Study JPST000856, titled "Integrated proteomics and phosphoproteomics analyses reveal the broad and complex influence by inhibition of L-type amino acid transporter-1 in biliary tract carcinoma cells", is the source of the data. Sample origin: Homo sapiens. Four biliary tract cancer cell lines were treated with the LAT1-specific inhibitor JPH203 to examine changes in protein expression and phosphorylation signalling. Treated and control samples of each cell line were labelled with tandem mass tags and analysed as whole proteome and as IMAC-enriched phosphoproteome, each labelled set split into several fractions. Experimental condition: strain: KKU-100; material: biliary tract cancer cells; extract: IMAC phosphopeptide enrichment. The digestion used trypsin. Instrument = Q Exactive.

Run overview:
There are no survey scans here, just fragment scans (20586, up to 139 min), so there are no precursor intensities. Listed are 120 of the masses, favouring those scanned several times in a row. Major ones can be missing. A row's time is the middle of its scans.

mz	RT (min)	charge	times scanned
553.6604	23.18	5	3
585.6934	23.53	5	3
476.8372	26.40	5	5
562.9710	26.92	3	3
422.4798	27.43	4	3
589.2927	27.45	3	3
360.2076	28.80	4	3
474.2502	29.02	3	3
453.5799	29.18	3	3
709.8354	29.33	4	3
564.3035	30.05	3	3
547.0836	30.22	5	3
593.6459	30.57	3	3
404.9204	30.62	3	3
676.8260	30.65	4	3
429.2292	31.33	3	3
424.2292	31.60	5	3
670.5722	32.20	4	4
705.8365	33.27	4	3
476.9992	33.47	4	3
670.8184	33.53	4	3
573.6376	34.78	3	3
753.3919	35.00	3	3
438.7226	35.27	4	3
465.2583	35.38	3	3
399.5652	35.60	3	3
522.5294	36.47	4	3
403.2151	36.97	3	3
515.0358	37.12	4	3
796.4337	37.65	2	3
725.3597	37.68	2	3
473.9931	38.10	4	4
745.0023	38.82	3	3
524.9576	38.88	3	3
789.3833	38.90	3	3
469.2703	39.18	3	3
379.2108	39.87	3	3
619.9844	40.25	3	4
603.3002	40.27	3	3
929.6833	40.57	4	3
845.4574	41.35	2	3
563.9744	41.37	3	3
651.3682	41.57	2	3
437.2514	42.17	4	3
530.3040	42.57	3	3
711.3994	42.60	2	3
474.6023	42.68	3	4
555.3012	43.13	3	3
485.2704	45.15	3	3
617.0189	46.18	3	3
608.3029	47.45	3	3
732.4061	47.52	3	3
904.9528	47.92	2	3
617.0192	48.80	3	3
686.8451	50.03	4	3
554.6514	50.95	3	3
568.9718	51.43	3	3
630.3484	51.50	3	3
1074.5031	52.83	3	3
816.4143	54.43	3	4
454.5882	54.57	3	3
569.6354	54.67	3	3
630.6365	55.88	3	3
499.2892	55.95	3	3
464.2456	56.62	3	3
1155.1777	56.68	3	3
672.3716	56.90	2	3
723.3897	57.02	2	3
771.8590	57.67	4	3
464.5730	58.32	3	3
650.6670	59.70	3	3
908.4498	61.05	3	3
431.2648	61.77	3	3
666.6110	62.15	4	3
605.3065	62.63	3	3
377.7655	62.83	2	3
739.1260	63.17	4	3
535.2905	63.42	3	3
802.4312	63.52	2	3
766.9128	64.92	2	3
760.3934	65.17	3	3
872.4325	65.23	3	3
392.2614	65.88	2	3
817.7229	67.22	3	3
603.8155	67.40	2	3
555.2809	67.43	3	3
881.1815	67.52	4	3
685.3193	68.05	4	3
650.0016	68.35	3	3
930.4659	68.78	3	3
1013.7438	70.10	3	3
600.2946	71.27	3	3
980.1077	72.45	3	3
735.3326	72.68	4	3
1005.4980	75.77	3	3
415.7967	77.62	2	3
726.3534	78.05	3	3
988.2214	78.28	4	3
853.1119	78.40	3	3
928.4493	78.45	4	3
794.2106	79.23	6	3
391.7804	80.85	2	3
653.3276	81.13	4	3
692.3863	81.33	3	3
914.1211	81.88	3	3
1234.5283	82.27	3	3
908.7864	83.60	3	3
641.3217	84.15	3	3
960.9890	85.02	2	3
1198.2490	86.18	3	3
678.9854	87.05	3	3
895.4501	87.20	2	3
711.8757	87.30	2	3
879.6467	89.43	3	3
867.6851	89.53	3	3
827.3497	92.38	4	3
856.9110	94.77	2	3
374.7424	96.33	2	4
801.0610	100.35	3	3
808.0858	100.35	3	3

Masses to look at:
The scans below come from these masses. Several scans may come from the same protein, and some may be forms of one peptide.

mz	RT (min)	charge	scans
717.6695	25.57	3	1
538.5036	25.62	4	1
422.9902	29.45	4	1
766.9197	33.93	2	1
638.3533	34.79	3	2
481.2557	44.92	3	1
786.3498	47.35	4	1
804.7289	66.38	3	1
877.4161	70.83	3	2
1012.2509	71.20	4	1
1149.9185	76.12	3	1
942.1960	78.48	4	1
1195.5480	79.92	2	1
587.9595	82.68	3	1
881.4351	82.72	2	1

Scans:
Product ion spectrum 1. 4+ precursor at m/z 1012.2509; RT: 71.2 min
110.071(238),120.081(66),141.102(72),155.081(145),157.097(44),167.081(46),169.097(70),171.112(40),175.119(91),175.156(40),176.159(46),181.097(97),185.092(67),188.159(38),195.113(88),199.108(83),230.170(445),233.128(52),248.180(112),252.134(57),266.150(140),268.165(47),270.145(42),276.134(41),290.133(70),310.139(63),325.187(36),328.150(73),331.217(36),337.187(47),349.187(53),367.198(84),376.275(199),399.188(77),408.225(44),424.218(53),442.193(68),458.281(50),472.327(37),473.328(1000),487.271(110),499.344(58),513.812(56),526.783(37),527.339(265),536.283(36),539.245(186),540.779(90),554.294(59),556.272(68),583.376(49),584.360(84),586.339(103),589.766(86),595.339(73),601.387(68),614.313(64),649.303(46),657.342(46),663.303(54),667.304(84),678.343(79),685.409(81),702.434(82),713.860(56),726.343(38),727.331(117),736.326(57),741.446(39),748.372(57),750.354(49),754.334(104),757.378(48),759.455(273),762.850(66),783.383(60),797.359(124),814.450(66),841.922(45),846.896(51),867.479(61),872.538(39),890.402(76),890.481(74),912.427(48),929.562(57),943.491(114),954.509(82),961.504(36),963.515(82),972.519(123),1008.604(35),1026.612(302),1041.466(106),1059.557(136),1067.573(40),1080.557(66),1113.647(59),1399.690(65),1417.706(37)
Candidate peptides:
* [TMT6plex]-TSS[Phospho]VVEEHFQASVSPTEAAPPATGDQSPGLGTQPK[TMT6plex] (about even, 50%)
* [TMT6plex]-TS[Phospho]SVVEEHFQASVSPTEAAPPATGDQSPGLGTQPK[TMT6plex] (about even, 45%)
Source protein: Zinc finger ZZ-type and EF-hand domain-containing protein 1 (ZZEF1, O43149)
Ions assigned for the first candidate: imm. H 110.071, imm. F 120.081, AP-CO internal 141.102, PG internal 155.081, SP-CO internal 157.097, SP-H2O internal 167.081, AP internal 169.097, GL internal 171.112, PT-H2O internal 181.097, SP internal 185.092, PP internal 195.113, PT internal 199.108, cleaved tag 230.170, PAT-H2O internal 252.134, APP internal 266.150, PGL internal 268.165, PAT internal 270.145, FQ internal 276.134, PTE-H2O internal 310.139, PGLG internal 325.187, PTE internal 328.150, b1 331.217, AAPP internal 337.187, PPAT internal 367.198, y1 376.275, PTEA internal 399.188, PPATG internal 424.218, PATGD internal 442.193, y2 473.328, b3-H3PO4 487.271, y8^2 513.812, PPATGD internal 539.245, b8-H3PO4^2 540.779, PGLGTQ internal 554.294, y3-H2O 583.376, y3-NH3 584.360, b4-H3PO4 586.339, b8^2 589.766, y3 601.387, b9-H3PO4^2 614.313, b9^2 663.303, b10-H3PO4^2 678.343, b5-H3PO4 685.409, y4 702.434, b11-H3PO4^2 713.860, b10^2 727.331, y5-H2O 741.446, b11-NH3^2 754.334, b12-H3PO4^2 757.378, y5 759.455, b11^2 762.850, b5 783.383, b12-H2O^2 797.359, b6-H3PO4 814.450, b13-H2O^2 846.896, y6 872.538, y16^2 890.481, b6 912.427, y7 929.562, b7-H3PO4 943.491, y18^2 961.504, y8-H2O 1008.604, y8 1026.612, b7 1041.466, b8-H3PO4 1080.557, y9 1113.647

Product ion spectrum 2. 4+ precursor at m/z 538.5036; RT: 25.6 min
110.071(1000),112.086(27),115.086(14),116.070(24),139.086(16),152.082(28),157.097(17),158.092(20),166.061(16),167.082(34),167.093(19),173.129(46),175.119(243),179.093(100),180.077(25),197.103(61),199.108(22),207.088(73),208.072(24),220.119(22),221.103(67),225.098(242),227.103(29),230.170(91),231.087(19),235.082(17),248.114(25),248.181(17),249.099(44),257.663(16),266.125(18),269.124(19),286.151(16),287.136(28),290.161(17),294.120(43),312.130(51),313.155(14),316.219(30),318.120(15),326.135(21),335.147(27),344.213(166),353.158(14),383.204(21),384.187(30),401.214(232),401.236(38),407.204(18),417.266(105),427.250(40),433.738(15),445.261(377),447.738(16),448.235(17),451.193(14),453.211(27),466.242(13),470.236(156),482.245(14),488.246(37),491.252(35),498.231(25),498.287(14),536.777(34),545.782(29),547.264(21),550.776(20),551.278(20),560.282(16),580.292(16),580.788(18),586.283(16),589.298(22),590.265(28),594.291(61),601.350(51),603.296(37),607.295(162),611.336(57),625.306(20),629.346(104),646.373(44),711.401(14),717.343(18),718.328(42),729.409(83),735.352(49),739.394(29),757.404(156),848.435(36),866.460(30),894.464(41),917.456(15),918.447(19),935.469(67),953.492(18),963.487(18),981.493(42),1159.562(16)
Candidate peptides:
* [TMT6plex]-NTPSQHSHSIQHS[Phospho]PER (about even, 40%)
* [TMT6plex]-NTPSQHSHS[Phospho]IQHSPER (about even, 40%)
* [TMT6plex]-NTPSQHS[Phospho]HSIQHSPER (less likely, 20%)
Source protein: Bcl-2-associated transcription factor 1 (BCLAF1, Q9NYF8)
Ions assigned for the first candidate: imm. H 110.071, imm. R-NH3 112.086, y1-NH3 158.092, y1 175.119, HS-CO internal 197.103, TP internal 199.108, HS-H2O internal 207.088, HS internal 225.098, PE internal 227.103, cleaved tag 230.170, QH internal 266.125, y2-H2O 286.151, y2-NH3 287.136, SHS-H2O internal 294.120, SHS internal 312.130, a1 316.219, SQH-H2O internal 335.147, b1 344.213, SQH internal 353.158, y3-H2O 383.204, y3-NH3 384.187, y3 401.214, a2 417.266, b2-H2O 427.250, b2 445.261, b6^2 447.738, HSIQ internal 466.242, y4-H3PO4 470.236, b7-H2O^2 482.245, b7^2 491.252, b8-H2O^2 550.776, b8-H2O^2 M+1 551.278, b9-H2O^2 594.291, a4 601.350, b9^2 603.296, y5-H3PO4 607.295, b4-H2O 611.336, b4 629.346, a5 729.409, y6-H3PO4 735.352, b5-H2O 739.394, b5 757.404, y7-H3PO4 848.435, b6 894.464, y8-H3PO4 935.469, b7-H2O 963.487, b7 981.493, y10-H3PO4 1159.562

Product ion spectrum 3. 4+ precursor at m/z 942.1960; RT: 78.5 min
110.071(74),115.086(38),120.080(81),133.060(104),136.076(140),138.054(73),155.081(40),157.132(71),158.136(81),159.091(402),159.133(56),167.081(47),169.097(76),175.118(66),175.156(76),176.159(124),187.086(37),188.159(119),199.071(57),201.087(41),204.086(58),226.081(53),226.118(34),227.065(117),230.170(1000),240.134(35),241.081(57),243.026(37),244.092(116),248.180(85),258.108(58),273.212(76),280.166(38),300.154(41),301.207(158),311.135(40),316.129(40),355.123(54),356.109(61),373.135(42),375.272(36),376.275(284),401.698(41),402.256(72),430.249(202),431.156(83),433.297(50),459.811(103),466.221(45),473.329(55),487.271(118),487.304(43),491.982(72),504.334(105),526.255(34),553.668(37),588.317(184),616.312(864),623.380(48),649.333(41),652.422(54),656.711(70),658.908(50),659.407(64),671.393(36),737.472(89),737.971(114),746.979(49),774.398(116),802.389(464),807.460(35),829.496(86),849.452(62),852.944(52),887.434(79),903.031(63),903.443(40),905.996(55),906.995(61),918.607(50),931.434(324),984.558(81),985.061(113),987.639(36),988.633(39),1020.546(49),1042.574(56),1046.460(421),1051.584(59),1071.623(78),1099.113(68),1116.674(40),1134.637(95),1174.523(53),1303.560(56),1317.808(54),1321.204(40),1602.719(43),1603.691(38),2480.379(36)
Candidate peptides:
* [TMT6plex]-AEGEWEDQEALDYFS[Phospho]DK[TMT6plex]ES[Phospho]GK[TMT6plex]QK[TMT6plex] (about even, 55%)
* [TMT6plex]-AEGEWEDQEALDY[Phospho]FSDK[TMT6plex]ES[Phospho]GK[TMT6plex]QK[TMT6plex] (about even, 45%)
Source protein: Bcl-2-associated transcription factor 1 (BCLAF1, Q9NYF8)
Ions assigned for the first candidate: imm. F 120.080, imm. Y 136.076, imm. W 159.091, EA internal 201.087, cleaved tag 230.170, DQ internal 244.092, QE internal 258.108, a1 273.212, ALD internal 300.154, b1 301.207, EW internal 316.129, EDQ-H2O internal 355.123, EDQ internal 373.135, y1 376.275, a2 402.256, b2 430.249, WED internal 431.156, y4^2 459.811, b3 487.271, y2-NH3 487.304, y2 504.334, a4 588.317, b4 616.312, y7-H3PO4^2 737.472, y7-H3PO4^2 M+1 737.971, a5 774.398, b5 802.389, a6 903.443, y4 918.607, b6 931.434, y5-H3PO4 987.639, y5-H3PO4 M+1 988.633, b7 1046.460, y6-H3PO4 1116.674, b8 1174.523, b9 1303.560, b12 1602.719

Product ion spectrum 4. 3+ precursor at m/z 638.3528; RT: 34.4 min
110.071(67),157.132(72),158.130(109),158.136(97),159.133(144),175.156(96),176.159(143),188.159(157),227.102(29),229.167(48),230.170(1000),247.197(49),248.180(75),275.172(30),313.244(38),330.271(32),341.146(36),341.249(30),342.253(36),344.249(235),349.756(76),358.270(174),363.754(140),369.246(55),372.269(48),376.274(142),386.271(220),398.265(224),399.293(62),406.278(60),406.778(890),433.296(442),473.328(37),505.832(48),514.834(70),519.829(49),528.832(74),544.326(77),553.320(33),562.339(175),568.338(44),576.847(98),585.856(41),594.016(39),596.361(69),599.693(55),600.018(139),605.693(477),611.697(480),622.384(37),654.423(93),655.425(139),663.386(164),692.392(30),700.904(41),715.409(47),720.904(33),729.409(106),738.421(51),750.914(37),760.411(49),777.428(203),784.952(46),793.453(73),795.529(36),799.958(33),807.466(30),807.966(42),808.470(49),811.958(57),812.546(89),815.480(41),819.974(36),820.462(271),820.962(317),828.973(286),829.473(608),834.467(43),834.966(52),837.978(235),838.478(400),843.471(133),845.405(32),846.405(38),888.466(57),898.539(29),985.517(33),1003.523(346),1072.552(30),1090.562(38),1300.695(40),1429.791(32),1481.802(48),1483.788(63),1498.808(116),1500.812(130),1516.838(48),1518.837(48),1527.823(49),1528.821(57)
Candidate peptides:
* [TMT6plex]-RK[TMT6plex]S[Phospho]PENTEGK[TMT6plex] (almost certain, 99%)
Source protein: High mobility group nucleosome-binding domain-containing protein 3 (HMGN3, Q15651)
Ions assigned: cleaved tag 230.170, PEN internal 341.146, b2-NH3^2 363.754, b2^2 372.269, y1 376.274, b1 386.271, b3-H3PO4^2 406.778, y2 433.296, b5-H3PO4^2 519.829, y3-H2O 544.326, y3 562.339, b6-H3PO4^2 576.847, parent-H3PO4^3 605.693, y4 663.386, y9-H3PO4^2 715.409, y5 777.428, b3-H3PO4 812.546, y6-H2O 888.466, y7-H2O 985.517, y7 1003.523, y8-H3PO4 1072.552, y9-H3PO4 1429.791

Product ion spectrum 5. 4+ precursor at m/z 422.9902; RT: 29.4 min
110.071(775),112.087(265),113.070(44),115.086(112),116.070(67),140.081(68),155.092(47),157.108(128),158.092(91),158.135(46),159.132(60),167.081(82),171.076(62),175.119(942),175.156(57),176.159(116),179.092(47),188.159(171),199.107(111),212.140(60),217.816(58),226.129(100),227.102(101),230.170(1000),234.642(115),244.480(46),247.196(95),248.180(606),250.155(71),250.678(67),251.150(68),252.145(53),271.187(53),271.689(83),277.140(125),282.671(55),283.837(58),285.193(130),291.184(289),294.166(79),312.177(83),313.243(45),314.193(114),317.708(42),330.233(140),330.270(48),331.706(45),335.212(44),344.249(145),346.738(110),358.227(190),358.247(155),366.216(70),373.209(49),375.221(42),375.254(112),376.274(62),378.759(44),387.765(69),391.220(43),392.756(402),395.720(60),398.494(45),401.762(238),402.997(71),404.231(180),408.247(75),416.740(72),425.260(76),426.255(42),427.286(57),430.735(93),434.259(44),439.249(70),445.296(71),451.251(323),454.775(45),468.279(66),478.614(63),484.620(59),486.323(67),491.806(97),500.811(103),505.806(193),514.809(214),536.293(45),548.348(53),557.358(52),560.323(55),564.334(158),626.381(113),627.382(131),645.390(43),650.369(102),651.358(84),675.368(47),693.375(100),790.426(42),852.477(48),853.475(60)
Candidate peptides:
* [TMT6plex]-QK[TMT6plex]S[Phospho]PEIHRR (almost certain, 99%)
Source protein: Bcl-2-associated transcription factor 1 (BCLAF1, Q9NYF8)
Ions assigned: imm. H 110.071, imm. R-NH3 112.087, y1-H2O 157.108, y1-NH3 158.092, y1 175.119, y3-NH3^2 226.129, cleaved tag 230.170, y3^2 234.642, y4-NH3^2 282.671, y4^2 291.184, y2-NH3 314.193, a1 330.233, b1 358.227, b2^2 358.247, b3-H3PO4^2 392.756, y6-NH3^2 395.720, parent-H3PO4^4 398.494, y6^2 404.231, y3-NH3 451.251, y3 468.279, b5-H3PO4^2 505.806, EIHR internal 536.293, y4-NH3 564.334, y5-NH3 693.375, y6-NH3 790.426

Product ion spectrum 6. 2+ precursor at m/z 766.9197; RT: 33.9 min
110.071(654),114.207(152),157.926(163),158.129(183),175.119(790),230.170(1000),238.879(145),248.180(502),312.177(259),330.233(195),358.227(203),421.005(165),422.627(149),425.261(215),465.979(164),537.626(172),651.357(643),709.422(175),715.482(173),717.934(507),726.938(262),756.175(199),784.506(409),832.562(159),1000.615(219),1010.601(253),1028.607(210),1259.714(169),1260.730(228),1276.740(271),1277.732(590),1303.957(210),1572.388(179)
Compared with scan 5, the neutral mass is about 156.11 Da lighter. The peaks in common include scan 5's b1 and y1. Moved by the same mass: scan 5's y3 to 312.177 (y2 here).
Candidate peptides:
* [TMT6plex]-QK[TMT6plex]S[Phospho]PEIHR (almost certain, 99%)
Source protein: Bcl-2-associated transcription factor 1 (BCLAF1, Q9NYF8)
Ions assigned: imm. H 110.071, y1 175.119, cleaved tag 230.170, y2 312.177, a1 330.233, b1 358.227, y3 425.261, y5 651.357, b2 715.482, parent-H3PO4^2 717.934, b3-H3PO4 784.506, b5-H3PO4 1010.601

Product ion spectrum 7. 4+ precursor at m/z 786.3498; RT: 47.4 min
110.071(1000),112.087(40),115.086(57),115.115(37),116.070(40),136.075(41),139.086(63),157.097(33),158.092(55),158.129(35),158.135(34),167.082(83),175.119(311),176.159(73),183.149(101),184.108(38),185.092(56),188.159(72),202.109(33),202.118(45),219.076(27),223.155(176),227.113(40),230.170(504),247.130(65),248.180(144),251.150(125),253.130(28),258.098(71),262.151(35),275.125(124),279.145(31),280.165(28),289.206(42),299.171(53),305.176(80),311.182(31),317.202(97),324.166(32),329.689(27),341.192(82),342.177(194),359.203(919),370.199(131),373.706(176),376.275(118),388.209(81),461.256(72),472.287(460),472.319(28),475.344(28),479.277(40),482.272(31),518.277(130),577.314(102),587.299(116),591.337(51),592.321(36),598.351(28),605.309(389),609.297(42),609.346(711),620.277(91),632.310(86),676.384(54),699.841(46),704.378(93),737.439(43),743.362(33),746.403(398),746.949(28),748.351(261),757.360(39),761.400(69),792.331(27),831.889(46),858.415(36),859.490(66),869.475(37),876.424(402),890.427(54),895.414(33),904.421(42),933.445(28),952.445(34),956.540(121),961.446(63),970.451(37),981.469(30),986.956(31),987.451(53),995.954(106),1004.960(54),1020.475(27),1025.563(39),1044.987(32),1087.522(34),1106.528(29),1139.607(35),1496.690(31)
Candidate peptides:
* [TMT6plex]-SGSGSVGN[Deamidated]GSSRY[Phospho]S[Phospho]PSQNSPIHHIPSR (highly likely, 90%)
Source protein: Bcl-2-associated transcription factor 1 (BCLAF1, Q9NYF8)
Ions assigned: imm. H 110.071, imm. R-NH3 112.087, imm. Y 136.075, VG internal 157.097, y1-NH3 158.092, PS-H2O internal 167.082, y1 175.119, PS internal 185.092, IH-CO internal 223.155, cleaved tag 230.170, HH-CO internal 247.130, IH internal 251.150, y2 262.151, HH internal 275.125, a1 289.206, y5^2 305.176, b1 317.202, y3-H2O 341.192, y3-NH3 342.177, y3 359.203, y6^2 373.706, IHH internal 388.209, b3 461.256, y4 472.287, b4 518.277, a5 577.314, b5-H2O 587.299, y5-H2O 591.337, y5-NH3 592.321, b5 605.309, y5 609.346, b12^2 632.310, a6 676.384, b6 704.378, y6 746.403, b7 761.400, b8-H2O 858.415, y7 859.490, b8 876.424, b9 933.445, y8 956.540, b10 1020.475, y9-H2O 1025.563, y10-H2O 1139.607

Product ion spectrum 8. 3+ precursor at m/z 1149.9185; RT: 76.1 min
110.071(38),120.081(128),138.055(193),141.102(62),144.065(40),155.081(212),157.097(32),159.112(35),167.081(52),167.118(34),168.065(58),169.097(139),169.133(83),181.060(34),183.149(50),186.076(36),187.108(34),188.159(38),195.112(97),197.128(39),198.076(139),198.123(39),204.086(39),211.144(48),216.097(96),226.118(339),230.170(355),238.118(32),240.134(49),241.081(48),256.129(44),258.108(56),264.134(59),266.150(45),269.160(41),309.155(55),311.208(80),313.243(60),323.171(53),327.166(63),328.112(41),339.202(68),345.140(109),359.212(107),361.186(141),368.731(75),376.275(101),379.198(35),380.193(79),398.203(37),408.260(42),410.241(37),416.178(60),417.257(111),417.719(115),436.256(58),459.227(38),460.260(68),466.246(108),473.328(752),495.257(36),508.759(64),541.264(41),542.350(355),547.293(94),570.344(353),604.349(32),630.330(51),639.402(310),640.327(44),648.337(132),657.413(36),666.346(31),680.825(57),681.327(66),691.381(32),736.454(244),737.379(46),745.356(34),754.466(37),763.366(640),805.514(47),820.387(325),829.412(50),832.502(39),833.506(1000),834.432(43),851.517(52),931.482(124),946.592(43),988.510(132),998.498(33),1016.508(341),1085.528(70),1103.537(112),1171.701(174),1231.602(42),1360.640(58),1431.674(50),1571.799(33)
Candidate peptides:
* [TMT6plex]-ASSAGESNTC[Carbamidomethyl]PPEIGTSDRTRELQNSPK[TMT6plex] (less likely, 30%)
* [TMT6plex]-AEIY[Phospho]LQGALK[TMT6plex]NYLAEGWALPIT[Phospho]HTR at M+1 (less likely, 10%)
* [TMT6plex]-AEIY[Phospho]LQGALK[TMT6plex]NYLAEGWALPITHT[Phospho]R at M+1 (less likely, 5%)
Ions assigned for the first candidate: cleaved tag 230.170, y1 376.275, y2 473.328, y3-H2O 542.350

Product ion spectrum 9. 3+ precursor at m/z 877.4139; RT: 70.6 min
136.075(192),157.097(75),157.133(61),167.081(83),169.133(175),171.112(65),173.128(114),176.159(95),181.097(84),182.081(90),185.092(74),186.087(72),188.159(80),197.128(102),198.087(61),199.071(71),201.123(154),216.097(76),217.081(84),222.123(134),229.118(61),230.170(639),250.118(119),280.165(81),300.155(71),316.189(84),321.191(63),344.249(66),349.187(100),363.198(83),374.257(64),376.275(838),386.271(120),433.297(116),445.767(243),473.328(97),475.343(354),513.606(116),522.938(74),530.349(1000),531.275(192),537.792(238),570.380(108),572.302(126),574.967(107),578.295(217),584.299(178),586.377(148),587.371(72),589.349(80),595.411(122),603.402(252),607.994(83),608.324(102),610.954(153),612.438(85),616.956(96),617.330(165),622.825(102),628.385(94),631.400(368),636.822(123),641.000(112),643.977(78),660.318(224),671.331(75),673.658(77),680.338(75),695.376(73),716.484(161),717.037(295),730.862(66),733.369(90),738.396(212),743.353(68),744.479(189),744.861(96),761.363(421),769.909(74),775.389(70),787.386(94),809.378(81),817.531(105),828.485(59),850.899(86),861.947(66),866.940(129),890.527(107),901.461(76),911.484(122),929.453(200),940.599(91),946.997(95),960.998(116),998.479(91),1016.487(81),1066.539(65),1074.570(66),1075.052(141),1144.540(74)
Candidate peptides:
* [TMT6plex]-RIIYDS[Phospho]DS[Phospho]ESEETLQVK[TMT6plex] (about even, 45%)
* [TMT6plex]-RIIYDS[Phospho]DSES[Phospho]EETLQVK[TMT6plex] (about even, 40%)
Source protein: Replication factor C subunit 1 (RFC1, P35251)
Ions assigned for the first candidate: imm. Y 136.075, cleaved tag 230.170, y1 376.275, b1 386.271, b5^2 445.767, y2 475.343, b7-H3PO4^2 537.792, y3-NH3 586.377, b3-NH3 595.411, y3 603.402, b3 612.438, y4 716.484, y5 817.531, b5 890.527, b7-H3PO4 1074.570

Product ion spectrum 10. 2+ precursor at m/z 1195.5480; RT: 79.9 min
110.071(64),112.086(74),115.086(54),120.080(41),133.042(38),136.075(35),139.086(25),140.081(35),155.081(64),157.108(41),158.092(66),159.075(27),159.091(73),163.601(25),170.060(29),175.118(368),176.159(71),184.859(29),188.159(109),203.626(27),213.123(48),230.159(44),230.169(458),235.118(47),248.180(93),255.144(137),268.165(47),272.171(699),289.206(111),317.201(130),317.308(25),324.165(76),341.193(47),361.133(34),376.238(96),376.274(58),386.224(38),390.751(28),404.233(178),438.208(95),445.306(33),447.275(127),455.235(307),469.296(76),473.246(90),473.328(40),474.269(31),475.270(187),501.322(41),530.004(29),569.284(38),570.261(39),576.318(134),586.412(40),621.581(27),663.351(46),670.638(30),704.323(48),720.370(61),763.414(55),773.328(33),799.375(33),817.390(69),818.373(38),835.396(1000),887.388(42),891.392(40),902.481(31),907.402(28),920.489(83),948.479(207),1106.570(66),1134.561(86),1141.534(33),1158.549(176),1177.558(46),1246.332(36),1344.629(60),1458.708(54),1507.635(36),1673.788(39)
Candidate peptides:
* [TMT6plex]-SSATSGDIWPGLSAYDNS[Phospho]PR (almost certain, 99%)
Source protein: Bcl-2-associated transcription factor 1 (BCLAF1, Q9NYF8)
Ions assigned: imm. R-NH3 112.086, imm. Y 136.075, PG internal 155.081, y1-H2O 157.108, y1-NH3 158.092, SA internal 159.075, imm. W 159.091, y1 175.118, cleaved tag 230.169, y2-NH3 255.144, PGL internal 268.165, y2 272.171, a1 289.206, b1 317.201, y3-H3PO4 341.193, TSGD internal 361.133, a2 376.238, b2-H2O 386.224, b2 404.233, a3 447.275, y4-H3PO4 455.235, b3 475.270, y5-H3PO4 570.261, b4 576.318, b5 663.351, b6 720.370, b7-H2O 817.390, b7 835.396, y8-H3PO4 891.392, a8 920.489, b8 948.479, a9 1106.570, b9 1134.561, y11-H3PO4 1158.549, y12-H3PO4 1344.629

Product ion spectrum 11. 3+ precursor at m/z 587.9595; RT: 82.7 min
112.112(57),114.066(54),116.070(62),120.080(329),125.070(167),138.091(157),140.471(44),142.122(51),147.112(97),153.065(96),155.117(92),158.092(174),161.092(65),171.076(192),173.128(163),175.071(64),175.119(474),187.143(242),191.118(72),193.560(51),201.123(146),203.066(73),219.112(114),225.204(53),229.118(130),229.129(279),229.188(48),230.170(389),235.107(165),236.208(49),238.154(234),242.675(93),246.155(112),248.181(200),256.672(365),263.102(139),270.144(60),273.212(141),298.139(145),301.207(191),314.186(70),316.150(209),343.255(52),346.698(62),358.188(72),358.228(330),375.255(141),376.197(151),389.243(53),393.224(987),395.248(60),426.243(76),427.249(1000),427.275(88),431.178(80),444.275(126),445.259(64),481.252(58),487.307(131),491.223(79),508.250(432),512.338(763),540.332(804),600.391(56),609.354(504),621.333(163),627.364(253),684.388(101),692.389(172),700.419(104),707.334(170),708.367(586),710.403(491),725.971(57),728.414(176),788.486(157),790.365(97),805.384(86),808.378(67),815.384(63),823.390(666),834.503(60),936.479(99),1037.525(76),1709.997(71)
Candidate peptides:
* [TMT6plex]-AGS[Phospho]ISTLDSLDFAR (highly likely, 95%)
Source protein: RAB11-binding protein RELCH (RELCH, Q9P260)
Ions assigned: imm. F 120.080, y1-NH3 158.092, IS-CO internal 173.128, DS-CO internal 175.071, y1 175.119, FA-CO internal 191.118, IS internal 201.123, DS internal 203.066, FA internal 219.112, LD internal 229.118, y2-NH3 229.129, cleaved tag 230.170, DF-CO internal 235.107, y2 246.155, DF internal 263.102, a1 273.212, LDS-H2O internal 298.139, b1 301.207, LDS internal 316.150, b2 358.228, y3-NH3 376.197, y3 393.224, b3-H3PO4 427.249, DSLD internal 431.178, y4-NH3 491.223, y4 508.250, b4-H3PO4 540.332, y5 621.333, b5-H3PO4 627.364, b5-H2O 707.334, y6 708.367, b6-H3PO4 728.414, y7-H2O 805.384, b6-H2O 808.378, y7 823.390, y8 936.479, y9 1037.525

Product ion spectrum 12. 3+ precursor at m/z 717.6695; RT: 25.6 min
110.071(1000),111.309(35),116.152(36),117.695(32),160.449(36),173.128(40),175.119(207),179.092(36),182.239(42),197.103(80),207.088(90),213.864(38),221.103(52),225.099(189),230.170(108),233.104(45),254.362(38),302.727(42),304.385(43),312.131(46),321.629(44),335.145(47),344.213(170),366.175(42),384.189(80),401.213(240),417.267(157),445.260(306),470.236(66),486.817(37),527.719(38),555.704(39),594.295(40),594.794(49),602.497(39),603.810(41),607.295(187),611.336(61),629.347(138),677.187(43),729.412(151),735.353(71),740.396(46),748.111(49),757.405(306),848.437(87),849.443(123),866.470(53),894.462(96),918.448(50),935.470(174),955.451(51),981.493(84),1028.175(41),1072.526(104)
Candidate peptides:
* [TMT6plex]-NTPSQHSHSIQHS[Phospho]PER (almost certain, 99%)
Source protein: Bcl-2-associated transcription factor 1 (BCLAF1, Q9NYF8)
Ions assigned: imm. H 110.071, y1 175.119, HS-CO internal 197.103, HS-H2O internal 207.088, HS internal 225.099, cleaved tag 230.170, SHS internal 312.131, b1 344.213, y3-NH3 384.189, y3 401.213, a2 417.267, b2 445.260, y4-H3PO4 470.236, b9-H2O^2 594.295, b9-H2O^2 M+1 594.794, y5-H3PO4 607.295, b4-H2O 611.336, b4 629.347, a5 729.412, y6-H3PO4 735.353, b5 757.405, y7-H3PO4 848.437, a6 866.470, b6 894.462, y8-H3PO4 935.470, b7 981.493, y9-H3PO4 1072.526

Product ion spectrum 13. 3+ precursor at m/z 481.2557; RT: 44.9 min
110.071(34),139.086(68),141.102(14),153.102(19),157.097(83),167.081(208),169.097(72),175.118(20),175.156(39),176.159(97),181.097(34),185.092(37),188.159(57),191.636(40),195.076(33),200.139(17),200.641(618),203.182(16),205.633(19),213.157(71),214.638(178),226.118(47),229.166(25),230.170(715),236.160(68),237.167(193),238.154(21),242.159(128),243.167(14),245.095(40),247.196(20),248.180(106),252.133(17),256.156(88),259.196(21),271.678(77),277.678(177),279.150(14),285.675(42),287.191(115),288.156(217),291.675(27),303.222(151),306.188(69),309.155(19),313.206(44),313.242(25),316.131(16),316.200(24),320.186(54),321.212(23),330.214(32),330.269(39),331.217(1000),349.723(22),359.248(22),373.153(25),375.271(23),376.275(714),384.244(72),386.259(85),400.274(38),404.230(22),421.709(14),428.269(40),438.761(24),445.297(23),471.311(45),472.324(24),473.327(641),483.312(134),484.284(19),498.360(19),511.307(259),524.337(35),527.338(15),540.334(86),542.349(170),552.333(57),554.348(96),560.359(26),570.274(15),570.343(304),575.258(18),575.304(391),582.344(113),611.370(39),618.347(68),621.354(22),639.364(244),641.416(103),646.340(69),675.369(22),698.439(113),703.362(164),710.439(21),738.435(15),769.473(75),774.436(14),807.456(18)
Candidate peptides:
* [TMT6plex]-TPM[Oxidation]AGVS[Phospho]PK[TMT6plex] (almost certain, 99%)
Source protein: Zinc finger protein 814 (ZNF814, B7Z6K7) (or a close relative)
Ions assigned: cleaved tag 230.170, y2^2 237.167, y3-H3PO4^2 271.678, a1 303.222, PM[Oxidation]A internal 316.131, y4-H3PO4^2 321.212, b1 331.217, y5-H3PO4^2 349.723, y1-NH3 359.248, PM[Oxidation]AG internal 373.153, y1 376.275, a2 400.274, b2 428.269, y2 473.327, b3-CH4SO 511.307, y3-H3PO4 542.349, b3 575.304, b4-CH4SO 582.344, a4 618.347, b5-CH4SO 639.364, y4-H3PO4 641.416, b4 646.340, a5 675.369, y5-H3PO4 698.439, b5 703.362, b6-CH4SO 738.435, y6-H3PO4 769.473

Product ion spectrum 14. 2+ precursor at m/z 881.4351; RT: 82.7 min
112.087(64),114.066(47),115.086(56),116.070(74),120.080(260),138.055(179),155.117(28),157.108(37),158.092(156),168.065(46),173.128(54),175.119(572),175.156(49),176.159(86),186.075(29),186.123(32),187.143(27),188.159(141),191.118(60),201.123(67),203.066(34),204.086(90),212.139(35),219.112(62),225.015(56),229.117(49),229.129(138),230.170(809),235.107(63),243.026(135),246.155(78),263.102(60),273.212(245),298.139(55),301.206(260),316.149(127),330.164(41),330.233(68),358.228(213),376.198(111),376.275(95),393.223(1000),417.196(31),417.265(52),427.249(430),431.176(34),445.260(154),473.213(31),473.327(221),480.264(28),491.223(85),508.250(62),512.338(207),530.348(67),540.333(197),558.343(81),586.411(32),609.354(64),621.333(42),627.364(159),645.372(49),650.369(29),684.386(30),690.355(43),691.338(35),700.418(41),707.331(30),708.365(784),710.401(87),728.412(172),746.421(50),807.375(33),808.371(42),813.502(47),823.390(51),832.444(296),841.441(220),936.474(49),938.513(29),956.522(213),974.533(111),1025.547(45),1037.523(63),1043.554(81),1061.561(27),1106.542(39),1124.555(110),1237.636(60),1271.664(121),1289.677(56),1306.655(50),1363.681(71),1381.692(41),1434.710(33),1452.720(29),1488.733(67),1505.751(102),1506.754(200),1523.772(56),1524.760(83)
Same neutral mass as scan 11, in a different charge state and at about the same time. The peaks in common include scan 11's y2, y3, y4, y5, y6, y7, y8 and y9.
Candidate peptides:
* [TMT6plex]-AGS[Phospho]ISTLDSLDFAR (highly likely, 95%)
Source protein: RAB11-binding protein RELCH (RELCH, Q9P260)
Ions assigned: imm. R-NH3 112.087, imm. F 120.080, y1-H2O 157.108, y1-NH3 158.092, IS-CO internal 173.128, y1 175.119, FA-CO internal 191.118, IS internal 201.123, DS internal 203.066, FA internal 219.112, LD internal 229.117, y2-NH3 229.129, cleaved tag 230.170, DF-CO internal 235.107, y2 246.155, DF internal 263.102, a1 273.212, LDS-H2O internal 298.139, b1 301.206, LDS internal 316.149, TLD internal 330.164, a2 330.233, b2 358.228, y3-NH3 376.198, y3 393.223, STLD internal 417.196, b3-H3PO4 427.249, DSLD internal 431.176, y4-NH3 491.223, y4 508.250, b4-H3PO4 540.333, y5 621.333, b5-H3PO4 627.364, y6-H2O 690.355, y6-NH3 691.338, b5-H2O 707.331, y6 708.365, b6-H3PO4 728.412, b6-H2O 808.371, y7 823.390, parent-H3PO4^2 832.444, y8 936.474, b8-H3PO4 956.522, y9 1037.523, b9-H3PO4 1043.554, y10-H2O 1106.542, y10 1124.555, y11 1237.636, b11-H3PO4 1271.664, y12-H3PO4 1306.655, y13-H3PO4 1363.681

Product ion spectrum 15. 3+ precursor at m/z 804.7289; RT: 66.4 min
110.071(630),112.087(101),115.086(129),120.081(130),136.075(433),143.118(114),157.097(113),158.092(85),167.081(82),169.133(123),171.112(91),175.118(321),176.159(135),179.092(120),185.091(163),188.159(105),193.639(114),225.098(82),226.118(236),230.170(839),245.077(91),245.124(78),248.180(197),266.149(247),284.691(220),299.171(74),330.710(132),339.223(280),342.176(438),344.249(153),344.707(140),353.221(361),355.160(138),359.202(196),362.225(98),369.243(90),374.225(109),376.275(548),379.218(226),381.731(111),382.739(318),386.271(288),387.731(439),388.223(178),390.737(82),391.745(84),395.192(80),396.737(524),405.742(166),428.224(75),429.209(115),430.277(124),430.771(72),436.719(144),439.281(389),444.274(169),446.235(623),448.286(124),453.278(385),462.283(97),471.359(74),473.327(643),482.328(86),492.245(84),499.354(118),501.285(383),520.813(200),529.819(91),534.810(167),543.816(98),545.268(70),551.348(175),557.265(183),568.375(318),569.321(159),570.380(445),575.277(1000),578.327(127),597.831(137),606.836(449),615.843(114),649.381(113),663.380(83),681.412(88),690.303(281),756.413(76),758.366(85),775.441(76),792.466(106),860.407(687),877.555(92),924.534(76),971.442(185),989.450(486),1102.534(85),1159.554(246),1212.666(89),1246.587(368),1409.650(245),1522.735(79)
Candidate peptides:
* [TMT6plex]-RIS[Phospho]HSLYSGIEGLDESPSR (highly likely, 95%)
Source protein: Partitioning defective 3 homolog (PARD3, Q8TEW0)
Ions assigned: imm. H 110.071, imm. R-NH3 112.087, imm. Y 136.075, GI-CO internal 143.118, SP-CO internal 157.097, y1-NH3 158.092, SP-H2O internal 167.081, GI internal 171.112, y1 175.118, SP internal 185.091, b1^2 193.639, HS internal 225.098, cleaved tag 230.170, DE internal 245.077, y2-NH3 245.124, b3-H3PO4^2 284.691, y3-NH3 342.176, b4-H3PO4^2 353.221, y3 359.202, b1 386.271, b5-H3PO4^2 396.737, y4-H2O 428.224, y4-NH3 429.209, b5-H2O^2 436.719, y4 446.235, b6-H3PO4^2 453.278, a2 471.359, b2-NH3 482.328, b2 499.354, b7-H3PO4^2 534.810, y5-H2O 557.265, b3-H3PO4 568.375, y5 575.277, b8-H3PO4^2 578.327, b9-H3PO4^2 606.836, b10-H3PO4^2 663.380, y6 690.303, b12-H3PO4^2 756.413, b5-H3PO4 792.466, y8 860.407, y9-H2O 971.442, y9 989.450, y10 1102.534, y11 1159.554, b9-H3PO4 1212.666, y12 1246.587, y13 1409.650, y14 1522.735

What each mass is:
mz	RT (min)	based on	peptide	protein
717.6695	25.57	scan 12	[TMT6plex]-NTPSQHSHSIQHS[Phospho]PER	BCLAF1
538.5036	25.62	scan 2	[TMT6plex]-NTPSQHSHSIQHS[Phospho]PER (site uncertain)	BCLAF1
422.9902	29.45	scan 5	[TMT6plex]-QK[TMT6plex]S[Phospho]PEIHRR	BCLAF1
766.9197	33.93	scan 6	[TMT6plex]-QK[TMT6plex]S[Phospho]PEIHR	BCLAF1
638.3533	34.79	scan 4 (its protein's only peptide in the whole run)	[TMT6plex]-RK[TMT6plex]S[Phospho]PENTEGK[TMT6plex]	HMGN3 (rests on one peptide)
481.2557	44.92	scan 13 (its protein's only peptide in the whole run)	[TMT6plex]-TPM[Oxidation]AGVS[Phospho]PK[TMT6plex]	ZNF814 (or a close relative) (rests on one peptide)
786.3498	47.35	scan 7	[TMT6plex]-SGSGSVGN[Deamidated]GSSRY[Phospho]S[Phospho]PSQNSPIHHIPSR	BCLAF1
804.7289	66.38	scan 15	[TMT6plex]-RIS[Phospho]HSLYSGIEGLDESPSR	PARD3
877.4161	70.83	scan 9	[TMT6plex]-RIIYDS[Phospho]DS[Phospho]ESEETLQVK[TMT6plex] (site uncertain)	RFC1
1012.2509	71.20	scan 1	[TMT6plex]-TSS[Phospho]VVEEHFQASVSPTEAAPPATGDQSPGLGTQPK[TMT6plex] (site uncertain)	ZZEF1
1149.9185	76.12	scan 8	[TMT6plex]-ASSAGESNTC[Carbamidomethyl]PPEIGTSDRTRELQNSPK[TMT6plex] (only a guess)	-
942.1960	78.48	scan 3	[TMT6plex]-AEGEWEDQEALDYFS[Phospho]DK[TMT6plex]ES[Phospho]GK[TMT6plex]QK[TMT6plex] (site uncertain)	BCLAF1
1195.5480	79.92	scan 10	[TMT6plex]-SSATSGDIWPGLSAYDNS[Phospho]PR	BCLAF1
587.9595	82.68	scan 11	[TMT6plex]-AGS[Phospho]ISTLDSLDFAR	RELCH
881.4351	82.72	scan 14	[TMT6plex]-AGS[Phospho]ISTLDSLDFAR	RELCH

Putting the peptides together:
- Scans 2, 3, 5, 6, 7, 10 and 12: 6 peptides of Bcl-2-associated transcription factor 1 (BCLAF1, Q9NYF8). These scans cover residues 205-224, 256-298, 371-393 and 646-654 of its 920 residues.